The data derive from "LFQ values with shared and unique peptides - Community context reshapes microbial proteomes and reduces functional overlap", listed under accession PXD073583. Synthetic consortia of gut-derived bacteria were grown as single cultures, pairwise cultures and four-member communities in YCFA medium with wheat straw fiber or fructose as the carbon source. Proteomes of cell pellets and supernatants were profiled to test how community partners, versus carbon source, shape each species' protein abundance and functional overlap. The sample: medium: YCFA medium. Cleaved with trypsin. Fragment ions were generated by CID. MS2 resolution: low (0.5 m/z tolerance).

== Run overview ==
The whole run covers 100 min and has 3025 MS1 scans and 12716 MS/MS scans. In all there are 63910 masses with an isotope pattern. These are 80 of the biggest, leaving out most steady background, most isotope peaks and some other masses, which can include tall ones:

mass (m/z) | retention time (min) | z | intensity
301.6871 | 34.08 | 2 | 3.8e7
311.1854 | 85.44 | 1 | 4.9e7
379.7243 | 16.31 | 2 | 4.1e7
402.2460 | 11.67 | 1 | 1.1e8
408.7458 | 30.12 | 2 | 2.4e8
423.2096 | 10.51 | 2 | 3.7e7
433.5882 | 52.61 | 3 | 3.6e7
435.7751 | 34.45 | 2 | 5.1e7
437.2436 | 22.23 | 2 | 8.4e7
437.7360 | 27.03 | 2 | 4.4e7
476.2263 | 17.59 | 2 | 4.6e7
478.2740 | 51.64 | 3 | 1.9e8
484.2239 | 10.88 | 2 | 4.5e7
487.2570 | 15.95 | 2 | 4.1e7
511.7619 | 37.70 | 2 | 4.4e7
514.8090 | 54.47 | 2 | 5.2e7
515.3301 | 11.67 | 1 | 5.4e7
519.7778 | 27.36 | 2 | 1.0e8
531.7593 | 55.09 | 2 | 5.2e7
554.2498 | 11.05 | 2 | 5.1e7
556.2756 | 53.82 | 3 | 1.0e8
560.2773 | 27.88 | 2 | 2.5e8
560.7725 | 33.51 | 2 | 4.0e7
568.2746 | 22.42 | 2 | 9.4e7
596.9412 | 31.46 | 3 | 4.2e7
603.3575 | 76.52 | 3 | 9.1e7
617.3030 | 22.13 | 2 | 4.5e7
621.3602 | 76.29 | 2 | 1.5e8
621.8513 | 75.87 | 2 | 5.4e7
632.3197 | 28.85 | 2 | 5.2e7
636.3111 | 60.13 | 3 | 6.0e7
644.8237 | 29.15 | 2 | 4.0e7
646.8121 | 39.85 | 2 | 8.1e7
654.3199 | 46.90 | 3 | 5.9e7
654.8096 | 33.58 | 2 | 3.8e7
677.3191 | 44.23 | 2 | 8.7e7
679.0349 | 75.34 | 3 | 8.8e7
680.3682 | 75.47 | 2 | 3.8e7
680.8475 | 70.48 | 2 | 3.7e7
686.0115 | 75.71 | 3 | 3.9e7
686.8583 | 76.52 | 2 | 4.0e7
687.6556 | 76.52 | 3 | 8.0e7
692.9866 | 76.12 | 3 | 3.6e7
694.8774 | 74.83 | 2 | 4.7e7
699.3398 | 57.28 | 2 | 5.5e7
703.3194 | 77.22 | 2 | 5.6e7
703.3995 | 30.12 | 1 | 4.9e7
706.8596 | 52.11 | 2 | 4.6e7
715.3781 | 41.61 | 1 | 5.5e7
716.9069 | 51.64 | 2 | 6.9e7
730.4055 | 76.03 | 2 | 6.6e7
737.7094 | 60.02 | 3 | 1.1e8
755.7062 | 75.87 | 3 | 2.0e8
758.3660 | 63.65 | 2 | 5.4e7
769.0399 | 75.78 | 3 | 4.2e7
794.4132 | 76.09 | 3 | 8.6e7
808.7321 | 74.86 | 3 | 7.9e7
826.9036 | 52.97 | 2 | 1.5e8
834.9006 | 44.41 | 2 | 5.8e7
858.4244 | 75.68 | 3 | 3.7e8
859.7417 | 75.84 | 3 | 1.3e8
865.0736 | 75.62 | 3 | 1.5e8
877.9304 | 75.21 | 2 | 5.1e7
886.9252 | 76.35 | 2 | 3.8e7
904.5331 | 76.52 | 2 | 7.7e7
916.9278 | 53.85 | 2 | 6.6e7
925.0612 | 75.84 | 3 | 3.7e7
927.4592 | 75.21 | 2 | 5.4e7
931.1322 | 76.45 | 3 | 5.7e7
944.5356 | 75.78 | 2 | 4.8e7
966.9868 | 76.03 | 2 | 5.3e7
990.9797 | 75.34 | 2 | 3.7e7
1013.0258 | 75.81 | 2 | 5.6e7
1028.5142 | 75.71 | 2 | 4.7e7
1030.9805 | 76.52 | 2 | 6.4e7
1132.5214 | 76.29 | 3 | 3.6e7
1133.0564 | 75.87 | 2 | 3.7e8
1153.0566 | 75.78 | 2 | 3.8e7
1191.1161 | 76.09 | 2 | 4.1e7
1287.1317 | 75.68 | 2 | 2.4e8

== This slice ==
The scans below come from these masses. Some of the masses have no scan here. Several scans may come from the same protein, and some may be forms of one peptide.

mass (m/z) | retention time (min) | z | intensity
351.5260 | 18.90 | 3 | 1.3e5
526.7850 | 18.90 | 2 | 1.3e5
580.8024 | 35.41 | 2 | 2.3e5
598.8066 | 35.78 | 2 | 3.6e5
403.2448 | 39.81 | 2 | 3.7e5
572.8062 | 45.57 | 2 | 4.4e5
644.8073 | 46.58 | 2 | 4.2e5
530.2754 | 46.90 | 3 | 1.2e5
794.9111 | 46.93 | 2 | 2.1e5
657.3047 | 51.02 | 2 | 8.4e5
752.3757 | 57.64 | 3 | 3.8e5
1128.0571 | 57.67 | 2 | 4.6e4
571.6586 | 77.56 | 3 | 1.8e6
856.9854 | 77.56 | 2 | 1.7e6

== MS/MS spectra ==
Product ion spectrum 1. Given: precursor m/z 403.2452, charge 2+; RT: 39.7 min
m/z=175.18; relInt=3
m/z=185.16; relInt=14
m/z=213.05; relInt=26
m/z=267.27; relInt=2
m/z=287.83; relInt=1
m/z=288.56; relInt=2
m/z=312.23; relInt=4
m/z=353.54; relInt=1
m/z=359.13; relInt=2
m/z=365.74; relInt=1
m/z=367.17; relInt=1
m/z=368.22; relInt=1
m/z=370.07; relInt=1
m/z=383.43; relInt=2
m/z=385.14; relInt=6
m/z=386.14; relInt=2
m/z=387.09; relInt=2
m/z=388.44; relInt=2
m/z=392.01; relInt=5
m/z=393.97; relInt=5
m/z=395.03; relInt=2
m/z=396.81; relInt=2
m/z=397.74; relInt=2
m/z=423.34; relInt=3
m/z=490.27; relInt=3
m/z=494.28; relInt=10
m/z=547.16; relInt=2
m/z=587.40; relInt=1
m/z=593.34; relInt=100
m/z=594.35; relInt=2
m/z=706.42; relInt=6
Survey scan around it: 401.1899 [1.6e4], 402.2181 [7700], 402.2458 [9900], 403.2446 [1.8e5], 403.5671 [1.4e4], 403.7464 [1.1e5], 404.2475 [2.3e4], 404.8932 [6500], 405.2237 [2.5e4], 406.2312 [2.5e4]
What each peak is:
m/z 423.34: y3 +FEK
m/z 494.28: y4 +A
m/z 593.34: y5 +V
m/z 706.42: y6 +L
m/z 213.05: b2 +VL
m/z 312.23: b3 +V
m/z 185.16: a2
m/z 594.35: y5 M+1
Likeliest peptide: VLVAFEK
Estimated probability: 0.75
Alternative assignments: none
Protein: Beta-glucosidase (SAMN02745229_02965, A0A1M6AHR0, Butyrivibrio fibrisolvens), if the peptide is right

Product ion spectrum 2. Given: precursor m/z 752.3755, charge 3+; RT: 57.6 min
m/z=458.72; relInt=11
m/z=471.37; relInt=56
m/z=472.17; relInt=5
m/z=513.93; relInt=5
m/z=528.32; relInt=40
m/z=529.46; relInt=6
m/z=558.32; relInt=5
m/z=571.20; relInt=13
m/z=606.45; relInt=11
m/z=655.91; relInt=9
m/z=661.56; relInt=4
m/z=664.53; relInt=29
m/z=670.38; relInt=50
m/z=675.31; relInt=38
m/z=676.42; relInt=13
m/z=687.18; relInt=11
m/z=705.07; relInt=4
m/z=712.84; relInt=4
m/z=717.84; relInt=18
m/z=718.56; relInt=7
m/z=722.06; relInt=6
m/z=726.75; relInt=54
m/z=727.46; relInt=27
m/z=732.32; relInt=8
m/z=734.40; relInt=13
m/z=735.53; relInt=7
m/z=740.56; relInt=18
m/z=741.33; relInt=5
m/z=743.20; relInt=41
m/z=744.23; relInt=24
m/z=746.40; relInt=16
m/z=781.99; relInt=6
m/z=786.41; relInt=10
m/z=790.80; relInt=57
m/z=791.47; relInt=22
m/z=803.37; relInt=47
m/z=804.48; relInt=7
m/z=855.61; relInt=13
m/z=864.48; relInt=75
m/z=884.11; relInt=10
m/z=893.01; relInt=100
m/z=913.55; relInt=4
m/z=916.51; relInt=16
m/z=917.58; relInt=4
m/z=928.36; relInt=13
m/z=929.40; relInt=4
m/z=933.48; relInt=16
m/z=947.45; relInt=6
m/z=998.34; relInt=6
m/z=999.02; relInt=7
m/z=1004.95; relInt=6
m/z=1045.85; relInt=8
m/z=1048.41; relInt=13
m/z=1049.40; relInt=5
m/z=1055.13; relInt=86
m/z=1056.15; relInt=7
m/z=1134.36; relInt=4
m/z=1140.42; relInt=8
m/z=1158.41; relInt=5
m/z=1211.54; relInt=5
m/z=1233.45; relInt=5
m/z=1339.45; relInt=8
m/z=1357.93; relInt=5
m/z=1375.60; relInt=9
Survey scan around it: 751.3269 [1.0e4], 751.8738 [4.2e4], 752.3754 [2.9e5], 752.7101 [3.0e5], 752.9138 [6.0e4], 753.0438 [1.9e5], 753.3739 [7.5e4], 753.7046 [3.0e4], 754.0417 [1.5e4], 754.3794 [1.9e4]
What each peak is:
m/z 471.37: y4
m/z 528.32: y5 +G
m/z 675.31: y6 +F
m/z 803.37: y7 +Q
m/z 916.51: y8 +I
m/z 458.72: y8^2
m/z 664.53: y12^2
m/z 722.06: y13^2 +D
m/z 947.45: y18^2
m/z 1004.95: y19^2 +D
m/z 928.36: b9
m/z 1140.42: b11 +PD
m/z 571.20: b11^2
m/z 1211.54: b12 +A
m/z 606.45: b12^2
m/z 1339.45: b13 +Q
m/z 670.38: b13^2
m/z 726.75: b14^2 +I
m/z 790.80: b15^2 +Q
m/z 864.48: b16^2 +F
m/z 893.01: b17^2 +G
m/z 998.34: b19^2 +PN
m/z 1055.13: b20^2 +I
m/z 786.41: y7-17
m/z 712.84: y13-18^2
m/z 717.84: b14-18^2
m/z 781.99: b15-18^2
m/z 855.61: b16-18^2
m/z 884.11: b17-18^2
m/z 746.40: precursor-18^3
m/z 529.46: y5 M+1
m/z 676.42: y6 M+1
m/z 804.48: y7 M+1
m/z 917.58: y8 M+1
m/z 929.40: b9 M+1
Likeliest peptide: VFDSHGVADPDAQIQFGPNIK
Estimated probability: 0.99
Alternative assignments: none
Protein: Aconitate hydratase (SAMN02745229_03088, A0A1M6B4F6, Butyrivibrio fibrisolvens)

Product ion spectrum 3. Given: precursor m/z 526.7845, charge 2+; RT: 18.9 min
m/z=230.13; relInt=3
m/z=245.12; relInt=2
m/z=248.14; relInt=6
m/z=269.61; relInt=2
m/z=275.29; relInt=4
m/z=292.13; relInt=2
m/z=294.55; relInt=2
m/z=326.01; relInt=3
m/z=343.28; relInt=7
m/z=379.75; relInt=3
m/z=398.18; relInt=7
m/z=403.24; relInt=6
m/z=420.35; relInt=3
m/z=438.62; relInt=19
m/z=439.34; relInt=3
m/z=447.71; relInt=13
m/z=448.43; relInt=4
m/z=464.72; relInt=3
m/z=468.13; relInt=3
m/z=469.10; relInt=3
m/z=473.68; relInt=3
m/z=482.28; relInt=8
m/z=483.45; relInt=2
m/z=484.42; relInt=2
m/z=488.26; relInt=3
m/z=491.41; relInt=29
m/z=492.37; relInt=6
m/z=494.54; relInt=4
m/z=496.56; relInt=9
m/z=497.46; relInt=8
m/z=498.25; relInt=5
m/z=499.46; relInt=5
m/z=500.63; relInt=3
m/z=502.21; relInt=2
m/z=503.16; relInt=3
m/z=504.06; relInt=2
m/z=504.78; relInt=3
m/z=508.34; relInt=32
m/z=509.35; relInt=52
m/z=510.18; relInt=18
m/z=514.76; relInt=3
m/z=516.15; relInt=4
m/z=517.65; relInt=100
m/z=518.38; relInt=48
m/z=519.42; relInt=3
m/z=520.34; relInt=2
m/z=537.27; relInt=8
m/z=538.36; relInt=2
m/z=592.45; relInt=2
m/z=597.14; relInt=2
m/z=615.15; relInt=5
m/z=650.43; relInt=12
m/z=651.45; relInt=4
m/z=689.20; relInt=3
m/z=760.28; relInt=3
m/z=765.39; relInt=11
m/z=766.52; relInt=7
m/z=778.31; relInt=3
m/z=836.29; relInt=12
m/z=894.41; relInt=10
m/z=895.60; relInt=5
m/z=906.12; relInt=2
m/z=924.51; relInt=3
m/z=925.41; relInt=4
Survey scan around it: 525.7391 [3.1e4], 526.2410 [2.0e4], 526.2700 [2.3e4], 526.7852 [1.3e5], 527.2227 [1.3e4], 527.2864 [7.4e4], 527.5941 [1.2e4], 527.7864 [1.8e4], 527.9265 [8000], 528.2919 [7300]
What each peak is:
m/z 275.29: y2 +KK
m/z 537.27: y4 +VY
m/z 650.43: y5 +I
m/z 765.39: y6 +D
m/z 894.41: y7 +E
m/z 447.71: y7^2
m/z 491.41: y8^2 +S
m/z 403.24: b4
m/z 516.15: b5 +I
m/z 615.15: b6 +V
m/z 778.31: b7 +Y
m/z 760.28: b7-18
m/z 517.65: precursor-18^2
m/z 538.36: y4 M+1
m/z 651.45: y5 M+1
m/z 766.52: y6 M+1
m/z 895.60: y7 M+1
Likeliest peptide: ASEDIVYKK
Estimated probability: 0.99
Alternative assignments: none
Protein: Beta-glucosidase (SAMN02745229_02965, A0A1M6AHR0, Butyrivibrio fibrisolvens)

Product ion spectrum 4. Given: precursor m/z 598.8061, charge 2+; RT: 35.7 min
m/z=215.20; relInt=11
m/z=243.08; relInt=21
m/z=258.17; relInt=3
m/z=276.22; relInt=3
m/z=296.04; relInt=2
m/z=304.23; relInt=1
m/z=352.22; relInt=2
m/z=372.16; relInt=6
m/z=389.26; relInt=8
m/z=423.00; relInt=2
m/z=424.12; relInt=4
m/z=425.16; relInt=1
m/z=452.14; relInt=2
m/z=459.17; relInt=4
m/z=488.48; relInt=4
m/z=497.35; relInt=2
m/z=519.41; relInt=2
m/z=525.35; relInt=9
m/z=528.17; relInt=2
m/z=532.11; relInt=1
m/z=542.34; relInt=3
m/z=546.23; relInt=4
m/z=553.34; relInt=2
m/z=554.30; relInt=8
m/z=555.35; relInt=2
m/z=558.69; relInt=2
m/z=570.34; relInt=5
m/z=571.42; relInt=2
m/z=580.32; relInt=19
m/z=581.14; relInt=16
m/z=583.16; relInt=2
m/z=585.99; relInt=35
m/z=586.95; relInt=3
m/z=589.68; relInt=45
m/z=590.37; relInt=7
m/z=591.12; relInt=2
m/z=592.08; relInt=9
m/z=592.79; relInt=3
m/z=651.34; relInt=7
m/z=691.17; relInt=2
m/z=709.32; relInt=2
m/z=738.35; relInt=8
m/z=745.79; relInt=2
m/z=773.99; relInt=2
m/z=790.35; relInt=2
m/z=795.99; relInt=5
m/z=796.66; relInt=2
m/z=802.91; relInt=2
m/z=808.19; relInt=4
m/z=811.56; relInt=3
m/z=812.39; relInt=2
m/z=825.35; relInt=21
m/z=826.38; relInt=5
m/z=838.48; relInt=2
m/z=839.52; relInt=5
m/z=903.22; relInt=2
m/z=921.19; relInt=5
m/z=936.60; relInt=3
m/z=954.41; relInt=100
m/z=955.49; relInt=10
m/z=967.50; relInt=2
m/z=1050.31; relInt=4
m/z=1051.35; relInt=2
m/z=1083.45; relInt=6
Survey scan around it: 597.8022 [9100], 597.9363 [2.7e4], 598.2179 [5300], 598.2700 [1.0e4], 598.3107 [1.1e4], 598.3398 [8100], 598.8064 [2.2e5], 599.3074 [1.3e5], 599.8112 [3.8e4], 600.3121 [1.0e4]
What each peak is:
m/z 276.22: y2 +EK
m/z 389.26: y3 +I
m/z 651.34: y5 +YV
m/z 738.35: y6 +S
m/z 825.35: y7 +S
m/z 954.41: y8 +E
m/z 1083.45: y9 +E
m/z 542.34: y9^2
m/z 243.08: b2 +IE
m/z 459.17: b4 +ES
m/z 546.23: b5 +S
m/z 709.32: b6 +Y
m/z 1050.31: b9 +VIE
m/z 258.17: y2-18
m/z 528.17: b5-18
m/z 790.35: b7-18
m/z 215.20: a2
m/z 589.68: precursor-18^2
m/z 826.38: y7 M+1
m/z 955.49: y8 M+1
m/z 1051.35: b9 M+1
Likeliest peptide: IEESSYVIEK
Estimated probability: 0.99
Alternative assignments: none
Protein: Beta-glucosidase (SAMN02745229_02965, A0A1M6AHR0, Butyrivibrio fibrisolvens)

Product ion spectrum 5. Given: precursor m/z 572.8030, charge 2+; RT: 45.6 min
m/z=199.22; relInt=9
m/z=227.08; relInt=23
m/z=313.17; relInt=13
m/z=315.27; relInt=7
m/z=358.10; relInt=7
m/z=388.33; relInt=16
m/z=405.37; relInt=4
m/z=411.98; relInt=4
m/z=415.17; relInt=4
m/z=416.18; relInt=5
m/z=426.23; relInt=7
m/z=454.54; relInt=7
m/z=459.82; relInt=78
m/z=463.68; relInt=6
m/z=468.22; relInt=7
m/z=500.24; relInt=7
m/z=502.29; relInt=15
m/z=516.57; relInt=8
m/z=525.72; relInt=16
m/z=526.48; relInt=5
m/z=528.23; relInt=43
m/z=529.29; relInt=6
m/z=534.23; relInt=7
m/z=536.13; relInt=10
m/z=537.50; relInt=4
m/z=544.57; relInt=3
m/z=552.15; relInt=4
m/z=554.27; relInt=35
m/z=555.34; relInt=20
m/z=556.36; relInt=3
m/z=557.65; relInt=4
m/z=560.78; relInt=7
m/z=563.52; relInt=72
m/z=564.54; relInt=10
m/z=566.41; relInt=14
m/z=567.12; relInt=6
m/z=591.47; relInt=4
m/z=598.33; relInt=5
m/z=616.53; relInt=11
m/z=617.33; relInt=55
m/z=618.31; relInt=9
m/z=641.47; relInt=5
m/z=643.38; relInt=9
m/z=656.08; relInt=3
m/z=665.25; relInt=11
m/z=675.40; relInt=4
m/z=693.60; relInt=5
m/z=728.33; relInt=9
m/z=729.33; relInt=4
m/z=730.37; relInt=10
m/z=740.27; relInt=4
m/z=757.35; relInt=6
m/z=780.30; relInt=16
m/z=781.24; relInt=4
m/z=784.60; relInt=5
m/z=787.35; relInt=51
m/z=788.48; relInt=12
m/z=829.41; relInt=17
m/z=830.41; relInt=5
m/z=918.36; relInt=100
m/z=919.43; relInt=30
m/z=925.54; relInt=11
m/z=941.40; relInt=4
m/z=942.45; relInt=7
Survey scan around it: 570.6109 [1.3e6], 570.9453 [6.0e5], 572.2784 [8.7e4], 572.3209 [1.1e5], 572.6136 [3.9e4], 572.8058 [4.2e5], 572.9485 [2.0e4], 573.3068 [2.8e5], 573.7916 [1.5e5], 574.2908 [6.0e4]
What each peak is:
m/z 388.33: y4
m/z 502.29: y5 +N
m/z 617.33: y6 +D
m/z 730.37: y7 +I
m/z 787.35: y8 +G
m/z 918.36: y9 +M
m/z 459.82: y9^2
m/z 516.57: y10^2 +L
m/z 227.08: b2 +IL
m/z 358.10: b3 +M
m/z 415.17: b4 +G
m/z 528.23: b5 +I
m/z 643.38: b6 +D
m/z 757.35: b7 +N
m/z 941.40: b9 +PS
m/z 740.27: b7-17
m/z 199.22: a2
m/z 563.52: precursor-18^2
m/z 529.29: b5 M+1
m/z 618.31: y6 M+1
m/z 788.48: y8 M+1
m/z 919.43: y9 M+1
Likeliest peptide: ILMGIDNPSGK
Estimated probability: 0.99
Alternative assignments: none
Protein: Beta-glucosidase (SAMN02745229_02965, A0A1M6AHR0, Butyrivibrio fibrisolvens)

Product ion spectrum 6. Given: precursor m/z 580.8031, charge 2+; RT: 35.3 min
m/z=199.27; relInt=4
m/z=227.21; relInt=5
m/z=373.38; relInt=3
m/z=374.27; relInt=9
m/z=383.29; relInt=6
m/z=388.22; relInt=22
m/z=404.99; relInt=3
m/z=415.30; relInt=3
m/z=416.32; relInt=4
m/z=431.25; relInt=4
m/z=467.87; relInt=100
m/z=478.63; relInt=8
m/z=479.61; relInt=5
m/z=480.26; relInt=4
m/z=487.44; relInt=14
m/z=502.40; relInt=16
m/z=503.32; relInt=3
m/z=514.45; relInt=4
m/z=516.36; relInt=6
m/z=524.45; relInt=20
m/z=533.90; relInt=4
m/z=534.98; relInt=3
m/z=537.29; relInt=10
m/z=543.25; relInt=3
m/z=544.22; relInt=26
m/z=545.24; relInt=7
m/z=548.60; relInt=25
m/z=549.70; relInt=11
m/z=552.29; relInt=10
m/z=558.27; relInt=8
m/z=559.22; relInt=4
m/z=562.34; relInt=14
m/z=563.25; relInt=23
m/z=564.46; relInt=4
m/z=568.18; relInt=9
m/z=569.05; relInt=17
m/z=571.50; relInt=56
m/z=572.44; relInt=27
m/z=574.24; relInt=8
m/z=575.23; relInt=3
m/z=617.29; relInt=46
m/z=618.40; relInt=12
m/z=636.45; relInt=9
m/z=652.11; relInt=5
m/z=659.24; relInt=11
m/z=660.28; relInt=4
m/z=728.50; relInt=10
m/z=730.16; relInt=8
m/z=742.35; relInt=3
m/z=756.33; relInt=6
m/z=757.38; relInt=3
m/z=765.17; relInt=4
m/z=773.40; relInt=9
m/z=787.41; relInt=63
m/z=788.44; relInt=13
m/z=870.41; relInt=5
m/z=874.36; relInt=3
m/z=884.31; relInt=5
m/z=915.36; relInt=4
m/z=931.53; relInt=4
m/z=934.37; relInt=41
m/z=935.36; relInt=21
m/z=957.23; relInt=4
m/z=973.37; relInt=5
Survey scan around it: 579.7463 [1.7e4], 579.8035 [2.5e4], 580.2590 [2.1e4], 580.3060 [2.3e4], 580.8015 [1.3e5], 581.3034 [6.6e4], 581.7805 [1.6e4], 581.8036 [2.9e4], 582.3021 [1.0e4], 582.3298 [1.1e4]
Against scan 5, the neutral mass is about 16.00 Da heavier. The peaks in common include scan 5's b2, y4, y5, y6, y7 and y8. Shifted by that mass: that scan's b3 to 374.27, b4 to 431.25, b5 to 544.22, b6 to 659.24, b7 to 773.40.
What each peak is:
m/z 388.22: y4
m/z 502.40: y5 +N
m/z 617.29: y6 +D
m/z 730.16: y7 +I
m/z 787.41: y8 +G
m/z 934.37: y9 +M[Oxidation]
m/z 467.87: y9^2
m/z 524.45: y10^2 +L
m/z 227.21: b2 +IL
m/z 374.27: b3 +M[Oxidation]
m/z 431.25: b4 +G
m/z 544.22: b5 +I
m/z 659.24: b6 +D
m/z 773.40: b7 +N
m/z 870.41: b8 +P
m/z 756.33: b7-17
m/z 199.27: a2
m/z 516.36: a5
m/z 571.50: precursor-18^2
m/z 503.32: y5 M+1
m/z 545.24: b5 M+1
m/z 618.40: y6 M+1
m/z 660.28: b6 M+1
m/z 757.38: b7-17 M+1
m/z 788.44: y8 M+1
m/z 935.36: y9 M+1
Likeliest peptide: ILM[Oxidation]GIDNPSGK
Estimated probability: 0.99
Alternative assignments: none
Protein: Beta-glucosidase (SAMN02745229_02965, A0A1M6AHR0, Butyrivibrio fibrisolvens)

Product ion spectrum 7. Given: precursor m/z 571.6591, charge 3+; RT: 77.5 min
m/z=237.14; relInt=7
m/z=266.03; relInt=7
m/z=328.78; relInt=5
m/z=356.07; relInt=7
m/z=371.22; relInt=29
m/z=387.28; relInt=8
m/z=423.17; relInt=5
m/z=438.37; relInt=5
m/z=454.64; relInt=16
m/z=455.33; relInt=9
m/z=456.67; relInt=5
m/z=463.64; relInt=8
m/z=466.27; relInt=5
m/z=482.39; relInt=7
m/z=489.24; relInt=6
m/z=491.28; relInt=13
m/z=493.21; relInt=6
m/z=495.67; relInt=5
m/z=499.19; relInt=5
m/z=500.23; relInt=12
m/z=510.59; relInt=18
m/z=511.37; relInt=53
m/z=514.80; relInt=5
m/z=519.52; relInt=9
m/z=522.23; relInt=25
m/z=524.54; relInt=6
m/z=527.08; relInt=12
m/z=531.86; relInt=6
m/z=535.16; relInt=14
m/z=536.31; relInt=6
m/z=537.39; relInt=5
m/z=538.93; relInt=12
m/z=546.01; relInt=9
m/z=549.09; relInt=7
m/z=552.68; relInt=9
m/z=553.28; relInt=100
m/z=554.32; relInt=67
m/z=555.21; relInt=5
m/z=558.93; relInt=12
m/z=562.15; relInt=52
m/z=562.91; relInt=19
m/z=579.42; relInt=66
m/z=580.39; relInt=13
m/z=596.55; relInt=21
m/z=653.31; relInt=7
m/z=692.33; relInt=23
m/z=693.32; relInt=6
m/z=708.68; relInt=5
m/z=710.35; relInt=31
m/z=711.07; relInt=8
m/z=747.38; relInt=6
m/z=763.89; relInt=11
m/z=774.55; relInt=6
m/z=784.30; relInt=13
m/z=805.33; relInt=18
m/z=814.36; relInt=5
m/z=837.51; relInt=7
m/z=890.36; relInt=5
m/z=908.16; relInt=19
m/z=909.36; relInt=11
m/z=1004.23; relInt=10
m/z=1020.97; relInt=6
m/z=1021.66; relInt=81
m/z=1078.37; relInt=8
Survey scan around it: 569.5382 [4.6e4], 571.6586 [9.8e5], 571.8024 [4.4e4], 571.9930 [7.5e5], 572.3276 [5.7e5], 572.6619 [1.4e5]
What each peak is:
m/z 522.23: y4
m/z 579.42: y5 +G
m/z 692.33: y6 +I
m/z 805.33: y7 +I
m/z 653.31: b7
m/z 837.51: b9 +AL
m/z 454.64: b10^2 +A
m/z 1021.66: b11 +I
m/z 511.37: b11^2
m/z 596.55: b13^2 +IG
m/z 710.35: b15^2 +EV
m/z 784.30: b16^2 +F
m/z 562.15: y5-17
m/z 558.93: b12-18^2
m/z 693.32: y6 M+1
Likeliest peptide: GVGPQDVALAIIGEVFK
Estimated probability: 0.99
Alternative assignments: none
Protein: Aconitate hydratase (SAMN02745229_03088, A0A1M6B4F6, Butyrivibrio fibrisolvens)

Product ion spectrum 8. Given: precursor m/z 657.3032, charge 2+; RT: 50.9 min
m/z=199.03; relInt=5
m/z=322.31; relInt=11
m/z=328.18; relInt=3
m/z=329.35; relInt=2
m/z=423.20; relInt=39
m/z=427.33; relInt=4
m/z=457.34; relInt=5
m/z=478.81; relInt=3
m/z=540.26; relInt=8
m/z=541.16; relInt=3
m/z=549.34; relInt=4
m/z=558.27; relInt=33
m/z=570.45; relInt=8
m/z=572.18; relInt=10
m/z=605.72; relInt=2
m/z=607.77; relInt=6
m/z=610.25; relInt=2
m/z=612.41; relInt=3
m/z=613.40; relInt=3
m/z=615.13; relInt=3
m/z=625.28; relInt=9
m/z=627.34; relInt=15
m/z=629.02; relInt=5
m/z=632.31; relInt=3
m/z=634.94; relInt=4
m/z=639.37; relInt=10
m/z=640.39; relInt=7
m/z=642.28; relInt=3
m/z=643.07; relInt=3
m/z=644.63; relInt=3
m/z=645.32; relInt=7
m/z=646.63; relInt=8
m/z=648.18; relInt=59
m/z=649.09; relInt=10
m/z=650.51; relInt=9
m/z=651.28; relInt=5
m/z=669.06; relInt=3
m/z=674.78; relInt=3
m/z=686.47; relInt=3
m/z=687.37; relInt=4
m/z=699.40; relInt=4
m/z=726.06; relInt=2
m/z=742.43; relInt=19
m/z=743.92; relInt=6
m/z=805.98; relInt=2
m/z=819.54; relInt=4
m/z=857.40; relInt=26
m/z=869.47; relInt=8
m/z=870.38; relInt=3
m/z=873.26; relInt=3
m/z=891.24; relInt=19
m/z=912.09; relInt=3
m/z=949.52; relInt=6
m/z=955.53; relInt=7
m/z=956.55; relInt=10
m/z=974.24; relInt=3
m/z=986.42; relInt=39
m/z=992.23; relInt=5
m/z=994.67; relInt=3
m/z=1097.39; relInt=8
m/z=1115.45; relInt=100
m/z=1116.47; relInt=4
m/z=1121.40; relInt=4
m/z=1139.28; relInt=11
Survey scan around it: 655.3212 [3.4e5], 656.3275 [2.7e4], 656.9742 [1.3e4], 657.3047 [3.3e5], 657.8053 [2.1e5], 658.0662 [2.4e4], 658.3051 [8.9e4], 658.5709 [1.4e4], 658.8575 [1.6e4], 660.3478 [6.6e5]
What each peak is:
m/z 322.31: y2 +FR
m/z 423.20: y3 +T
m/z 570.45: y4 +F
m/z 627.34: y5 +G
m/z 742.43: y6 +D
m/z 857.40: y7 +D
m/z 986.42: y8 +E
m/z 1115.45: y9 +E
m/z 558.27: y9^2
m/z 199.03: b2 +VV
m/z 328.18: b3 +E
m/z 457.34: b4 +E
m/z 572.18: b5 +D
m/z 687.37: b6 +D
m/z 891.24: b8 +GF
m/z 1139.28: b10 +TF
m/z 610.25: y5-17
m/z 1097.39: y9-18
m/z 873.26: b8-18
m/z 1121.40: b10-18
m/z 648.18: precursor-18^2
m/z 1116.47: y9 M+1
Likeliest peptide: VVEEDDGFTFR
Estimated probability: 0.99
Alternative assignments: none
Protein: Beta-glucosidase (SAMN02745229_02965, A0A1M6AHR0, Butyrivibrio fibrisolvens)

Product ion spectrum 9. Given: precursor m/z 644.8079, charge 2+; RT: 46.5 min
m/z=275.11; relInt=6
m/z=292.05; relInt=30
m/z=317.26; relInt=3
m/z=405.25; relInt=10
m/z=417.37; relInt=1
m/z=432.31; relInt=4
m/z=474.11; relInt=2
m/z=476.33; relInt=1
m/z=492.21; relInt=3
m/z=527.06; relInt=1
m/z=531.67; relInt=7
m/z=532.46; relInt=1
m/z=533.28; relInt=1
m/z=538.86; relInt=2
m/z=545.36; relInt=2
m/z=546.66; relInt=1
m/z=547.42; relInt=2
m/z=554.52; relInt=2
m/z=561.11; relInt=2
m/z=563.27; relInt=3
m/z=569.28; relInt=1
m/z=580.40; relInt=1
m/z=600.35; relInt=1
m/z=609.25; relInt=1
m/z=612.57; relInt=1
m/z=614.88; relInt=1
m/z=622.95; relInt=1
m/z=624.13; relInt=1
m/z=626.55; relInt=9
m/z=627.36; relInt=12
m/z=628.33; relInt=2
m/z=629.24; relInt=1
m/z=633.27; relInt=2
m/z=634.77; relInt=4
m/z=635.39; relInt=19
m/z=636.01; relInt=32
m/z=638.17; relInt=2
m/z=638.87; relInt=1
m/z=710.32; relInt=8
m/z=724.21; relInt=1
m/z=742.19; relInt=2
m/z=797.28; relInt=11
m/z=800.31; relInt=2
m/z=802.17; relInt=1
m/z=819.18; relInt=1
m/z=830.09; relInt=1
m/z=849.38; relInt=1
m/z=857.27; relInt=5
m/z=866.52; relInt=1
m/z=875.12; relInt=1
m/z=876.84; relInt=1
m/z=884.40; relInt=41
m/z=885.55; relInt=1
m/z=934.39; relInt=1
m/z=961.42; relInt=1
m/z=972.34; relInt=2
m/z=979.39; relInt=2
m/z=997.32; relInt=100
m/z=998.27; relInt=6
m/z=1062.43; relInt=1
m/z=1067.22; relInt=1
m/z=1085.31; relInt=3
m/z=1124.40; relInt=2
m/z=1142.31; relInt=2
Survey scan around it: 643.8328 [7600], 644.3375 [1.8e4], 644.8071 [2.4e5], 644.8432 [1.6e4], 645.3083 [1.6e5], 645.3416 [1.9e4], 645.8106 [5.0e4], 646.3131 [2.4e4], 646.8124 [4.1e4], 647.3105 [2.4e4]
What each peak is:
m/z 317.26: y3 +LGK
m/z 432.31: y4 +D
m/z 710.32: y6 +YD
m/z 797.28: y7 +S
m/z 884.40: y8 +S
m/z 997.32: y9 +L
m/z 563.27: y10^2 +Q
m/z 292.05: b2 +YQ
m/z 405.25: b3 +L
m/z 492.21: b4 +S
m/z 742.19: b6 +SY
m/z 857.27: b7 +D
m/z 972.34: b8 +D
m/z 1085.31: b9 +L
m/z 275.11: b2-17
m/z 474.11: b4-18
m/z 636.01: precursor-18^2
m/z 885.55: y8 M+1
m/z 998.27: y9 M+1
Likeliest peptide: YQLSSYDDLGK
Estimated probability: 0.99
Alternative assignments: none
Protein: Beta-glucosidase (SAMN02745229_02965, A0A1M6AHR0, Butyrivibrio fibrisolvens)

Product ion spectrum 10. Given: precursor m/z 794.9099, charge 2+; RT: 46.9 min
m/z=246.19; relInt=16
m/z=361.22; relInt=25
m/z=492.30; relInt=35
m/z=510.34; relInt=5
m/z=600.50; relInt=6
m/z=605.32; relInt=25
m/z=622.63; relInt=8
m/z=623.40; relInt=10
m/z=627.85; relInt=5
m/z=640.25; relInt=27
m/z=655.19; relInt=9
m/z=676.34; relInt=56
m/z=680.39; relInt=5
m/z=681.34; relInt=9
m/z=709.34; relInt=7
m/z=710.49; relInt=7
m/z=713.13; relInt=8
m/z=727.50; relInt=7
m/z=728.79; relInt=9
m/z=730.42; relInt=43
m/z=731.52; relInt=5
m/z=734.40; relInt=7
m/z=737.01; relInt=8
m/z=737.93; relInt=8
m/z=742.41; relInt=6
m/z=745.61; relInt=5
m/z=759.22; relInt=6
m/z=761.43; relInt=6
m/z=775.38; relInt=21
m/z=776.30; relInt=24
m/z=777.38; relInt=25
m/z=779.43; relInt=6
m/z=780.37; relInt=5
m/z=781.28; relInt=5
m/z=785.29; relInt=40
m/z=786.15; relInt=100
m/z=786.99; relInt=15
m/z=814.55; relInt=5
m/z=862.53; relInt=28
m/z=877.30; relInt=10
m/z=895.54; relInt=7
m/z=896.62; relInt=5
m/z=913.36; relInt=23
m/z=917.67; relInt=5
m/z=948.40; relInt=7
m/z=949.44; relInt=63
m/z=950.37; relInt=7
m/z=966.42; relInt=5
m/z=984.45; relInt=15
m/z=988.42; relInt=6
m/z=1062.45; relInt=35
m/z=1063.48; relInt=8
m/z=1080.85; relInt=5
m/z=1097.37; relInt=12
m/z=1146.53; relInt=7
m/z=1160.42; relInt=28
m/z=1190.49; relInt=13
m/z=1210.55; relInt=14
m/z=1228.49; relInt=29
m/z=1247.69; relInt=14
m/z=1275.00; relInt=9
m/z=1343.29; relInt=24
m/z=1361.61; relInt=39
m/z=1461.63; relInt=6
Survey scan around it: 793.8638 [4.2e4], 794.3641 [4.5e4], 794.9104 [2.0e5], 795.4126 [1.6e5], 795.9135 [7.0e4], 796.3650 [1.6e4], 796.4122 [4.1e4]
What each peak is:
m/z 246.19: y2 +AR
m/z 361.22: y3 +D
m/z 492.30: y4 +M
m/z 605.32: y5 +L
m/z 676.34: y6 +A
m/z 775.38: y7 +V
m/z 862.53: y8 +S
m/z 949.44: y9 +S
m/z 1062.45: y10 +I
m/z 1190.49: y11 +Q
m/z 1247.69: y12 +G
m/z 1361.61: y13 +N
m/z 681.34: y13^2
m/z 745.61: y14^2 +Q
m/z 640.25: b6
m/z 727.50: b7 +S
m/z 814.55: b8 +S
m/z 913.36: b9 +V
m/z 984.45: b10 +A
m/z 1097.37: b11 +L
m/z 1228.49: b12 +M
m/z 510.34: b5-17
m/z 623.40: b6-17
m/z 709.34: b7-18
m/z 710.49: b7-17
m/z 895.54: b9-18
m/z 966.42: b10-18
m/z 1210.55: b12-18
m/z 786.15: precursor-18^2
m/z 896.62: b9-18 M+1
m/z 950.37: y9 M+1
m/z 1063.48: y10 M+1
Likeliest peptide: VQNGQISSVALMDAR
Estimated probability: 0.99
Alternative assignments: none
Protein: Aconitate hydratase (SAMN02745229_03088, A0A1M6B4F6, Butyrivibrio fibrisolvens)

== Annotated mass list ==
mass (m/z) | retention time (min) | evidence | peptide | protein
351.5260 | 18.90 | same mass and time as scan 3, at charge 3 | ASEDIVYKK | Beta-glucosidase (A0A1M6AHR0)
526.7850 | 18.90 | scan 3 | ASEDIVYKK | Beta-glucosidase (A0A1M6AHR0)
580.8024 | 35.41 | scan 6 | ILM[Oxidation]GIDNPSGK | Beta-glucosidase (A0A1M6AHR0)
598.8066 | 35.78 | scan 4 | IEESSYVIEK | Beta-glucosidase (A0A1M6AHR0)
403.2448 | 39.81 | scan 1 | VLVAFEK (uncertain) | Beta-glucosidase (A0A1M6AHR0), if the peptide is right
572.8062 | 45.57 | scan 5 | ILMGIDNPSGK | Beta-glucosidase (A0A1M6AHR0)
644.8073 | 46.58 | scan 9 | YQLSSYDDLGK | Beta-glucosidase (A0A1M6AHR0)
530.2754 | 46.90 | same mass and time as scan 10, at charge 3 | VQNGQISSVALMDAR | Aconitate hydratase (A0A1M6B4F6)
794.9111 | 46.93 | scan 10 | VQNGQISSVALMDAR | Aconitate hydratase (A0A1M6B4F6)
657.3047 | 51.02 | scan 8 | VVEEDDGFTFR | Beta-glucosidase (A0A1M6AHR0)
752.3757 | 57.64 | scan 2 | VFDSHGVADPDAQIQFGPNIK | Aconitate hydratase (A0A1M6B4F6)
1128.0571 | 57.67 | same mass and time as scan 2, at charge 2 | VFDSHGVADPDAQIQFGPNIK | Aconitate hydratase (A0A1M6B4F6)
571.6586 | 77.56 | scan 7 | GVGPQDVALAIIGEVFK | Aconitate hydratase (A0A1M6B4F6)
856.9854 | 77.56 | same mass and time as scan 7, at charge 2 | GVGPQDVALAIIGEVFK | Aconitate hydratase (A0A1M6B4F6)

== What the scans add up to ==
- Scans 2, 7 and 10: 3 peptides of Aconitate hydratase (SAMN02745229_03088, A0A1M6B4F6, Butyrivibrio fibrisolvens). These scans cover residues 206-222, 462-476 and 514-534 of its 764 residues.
- Scans 3, 4, 5, 6, 8 and 9: 5 peptides of Beta-glucosidase (SAMN02745229_02965, A0A1M6AHR0, Butyrivibrio fibrisolvens). These scans cover residues 247-257, 325-335, 392-412 and 435-443 of its 804 residues. Scan 1 may belong here too.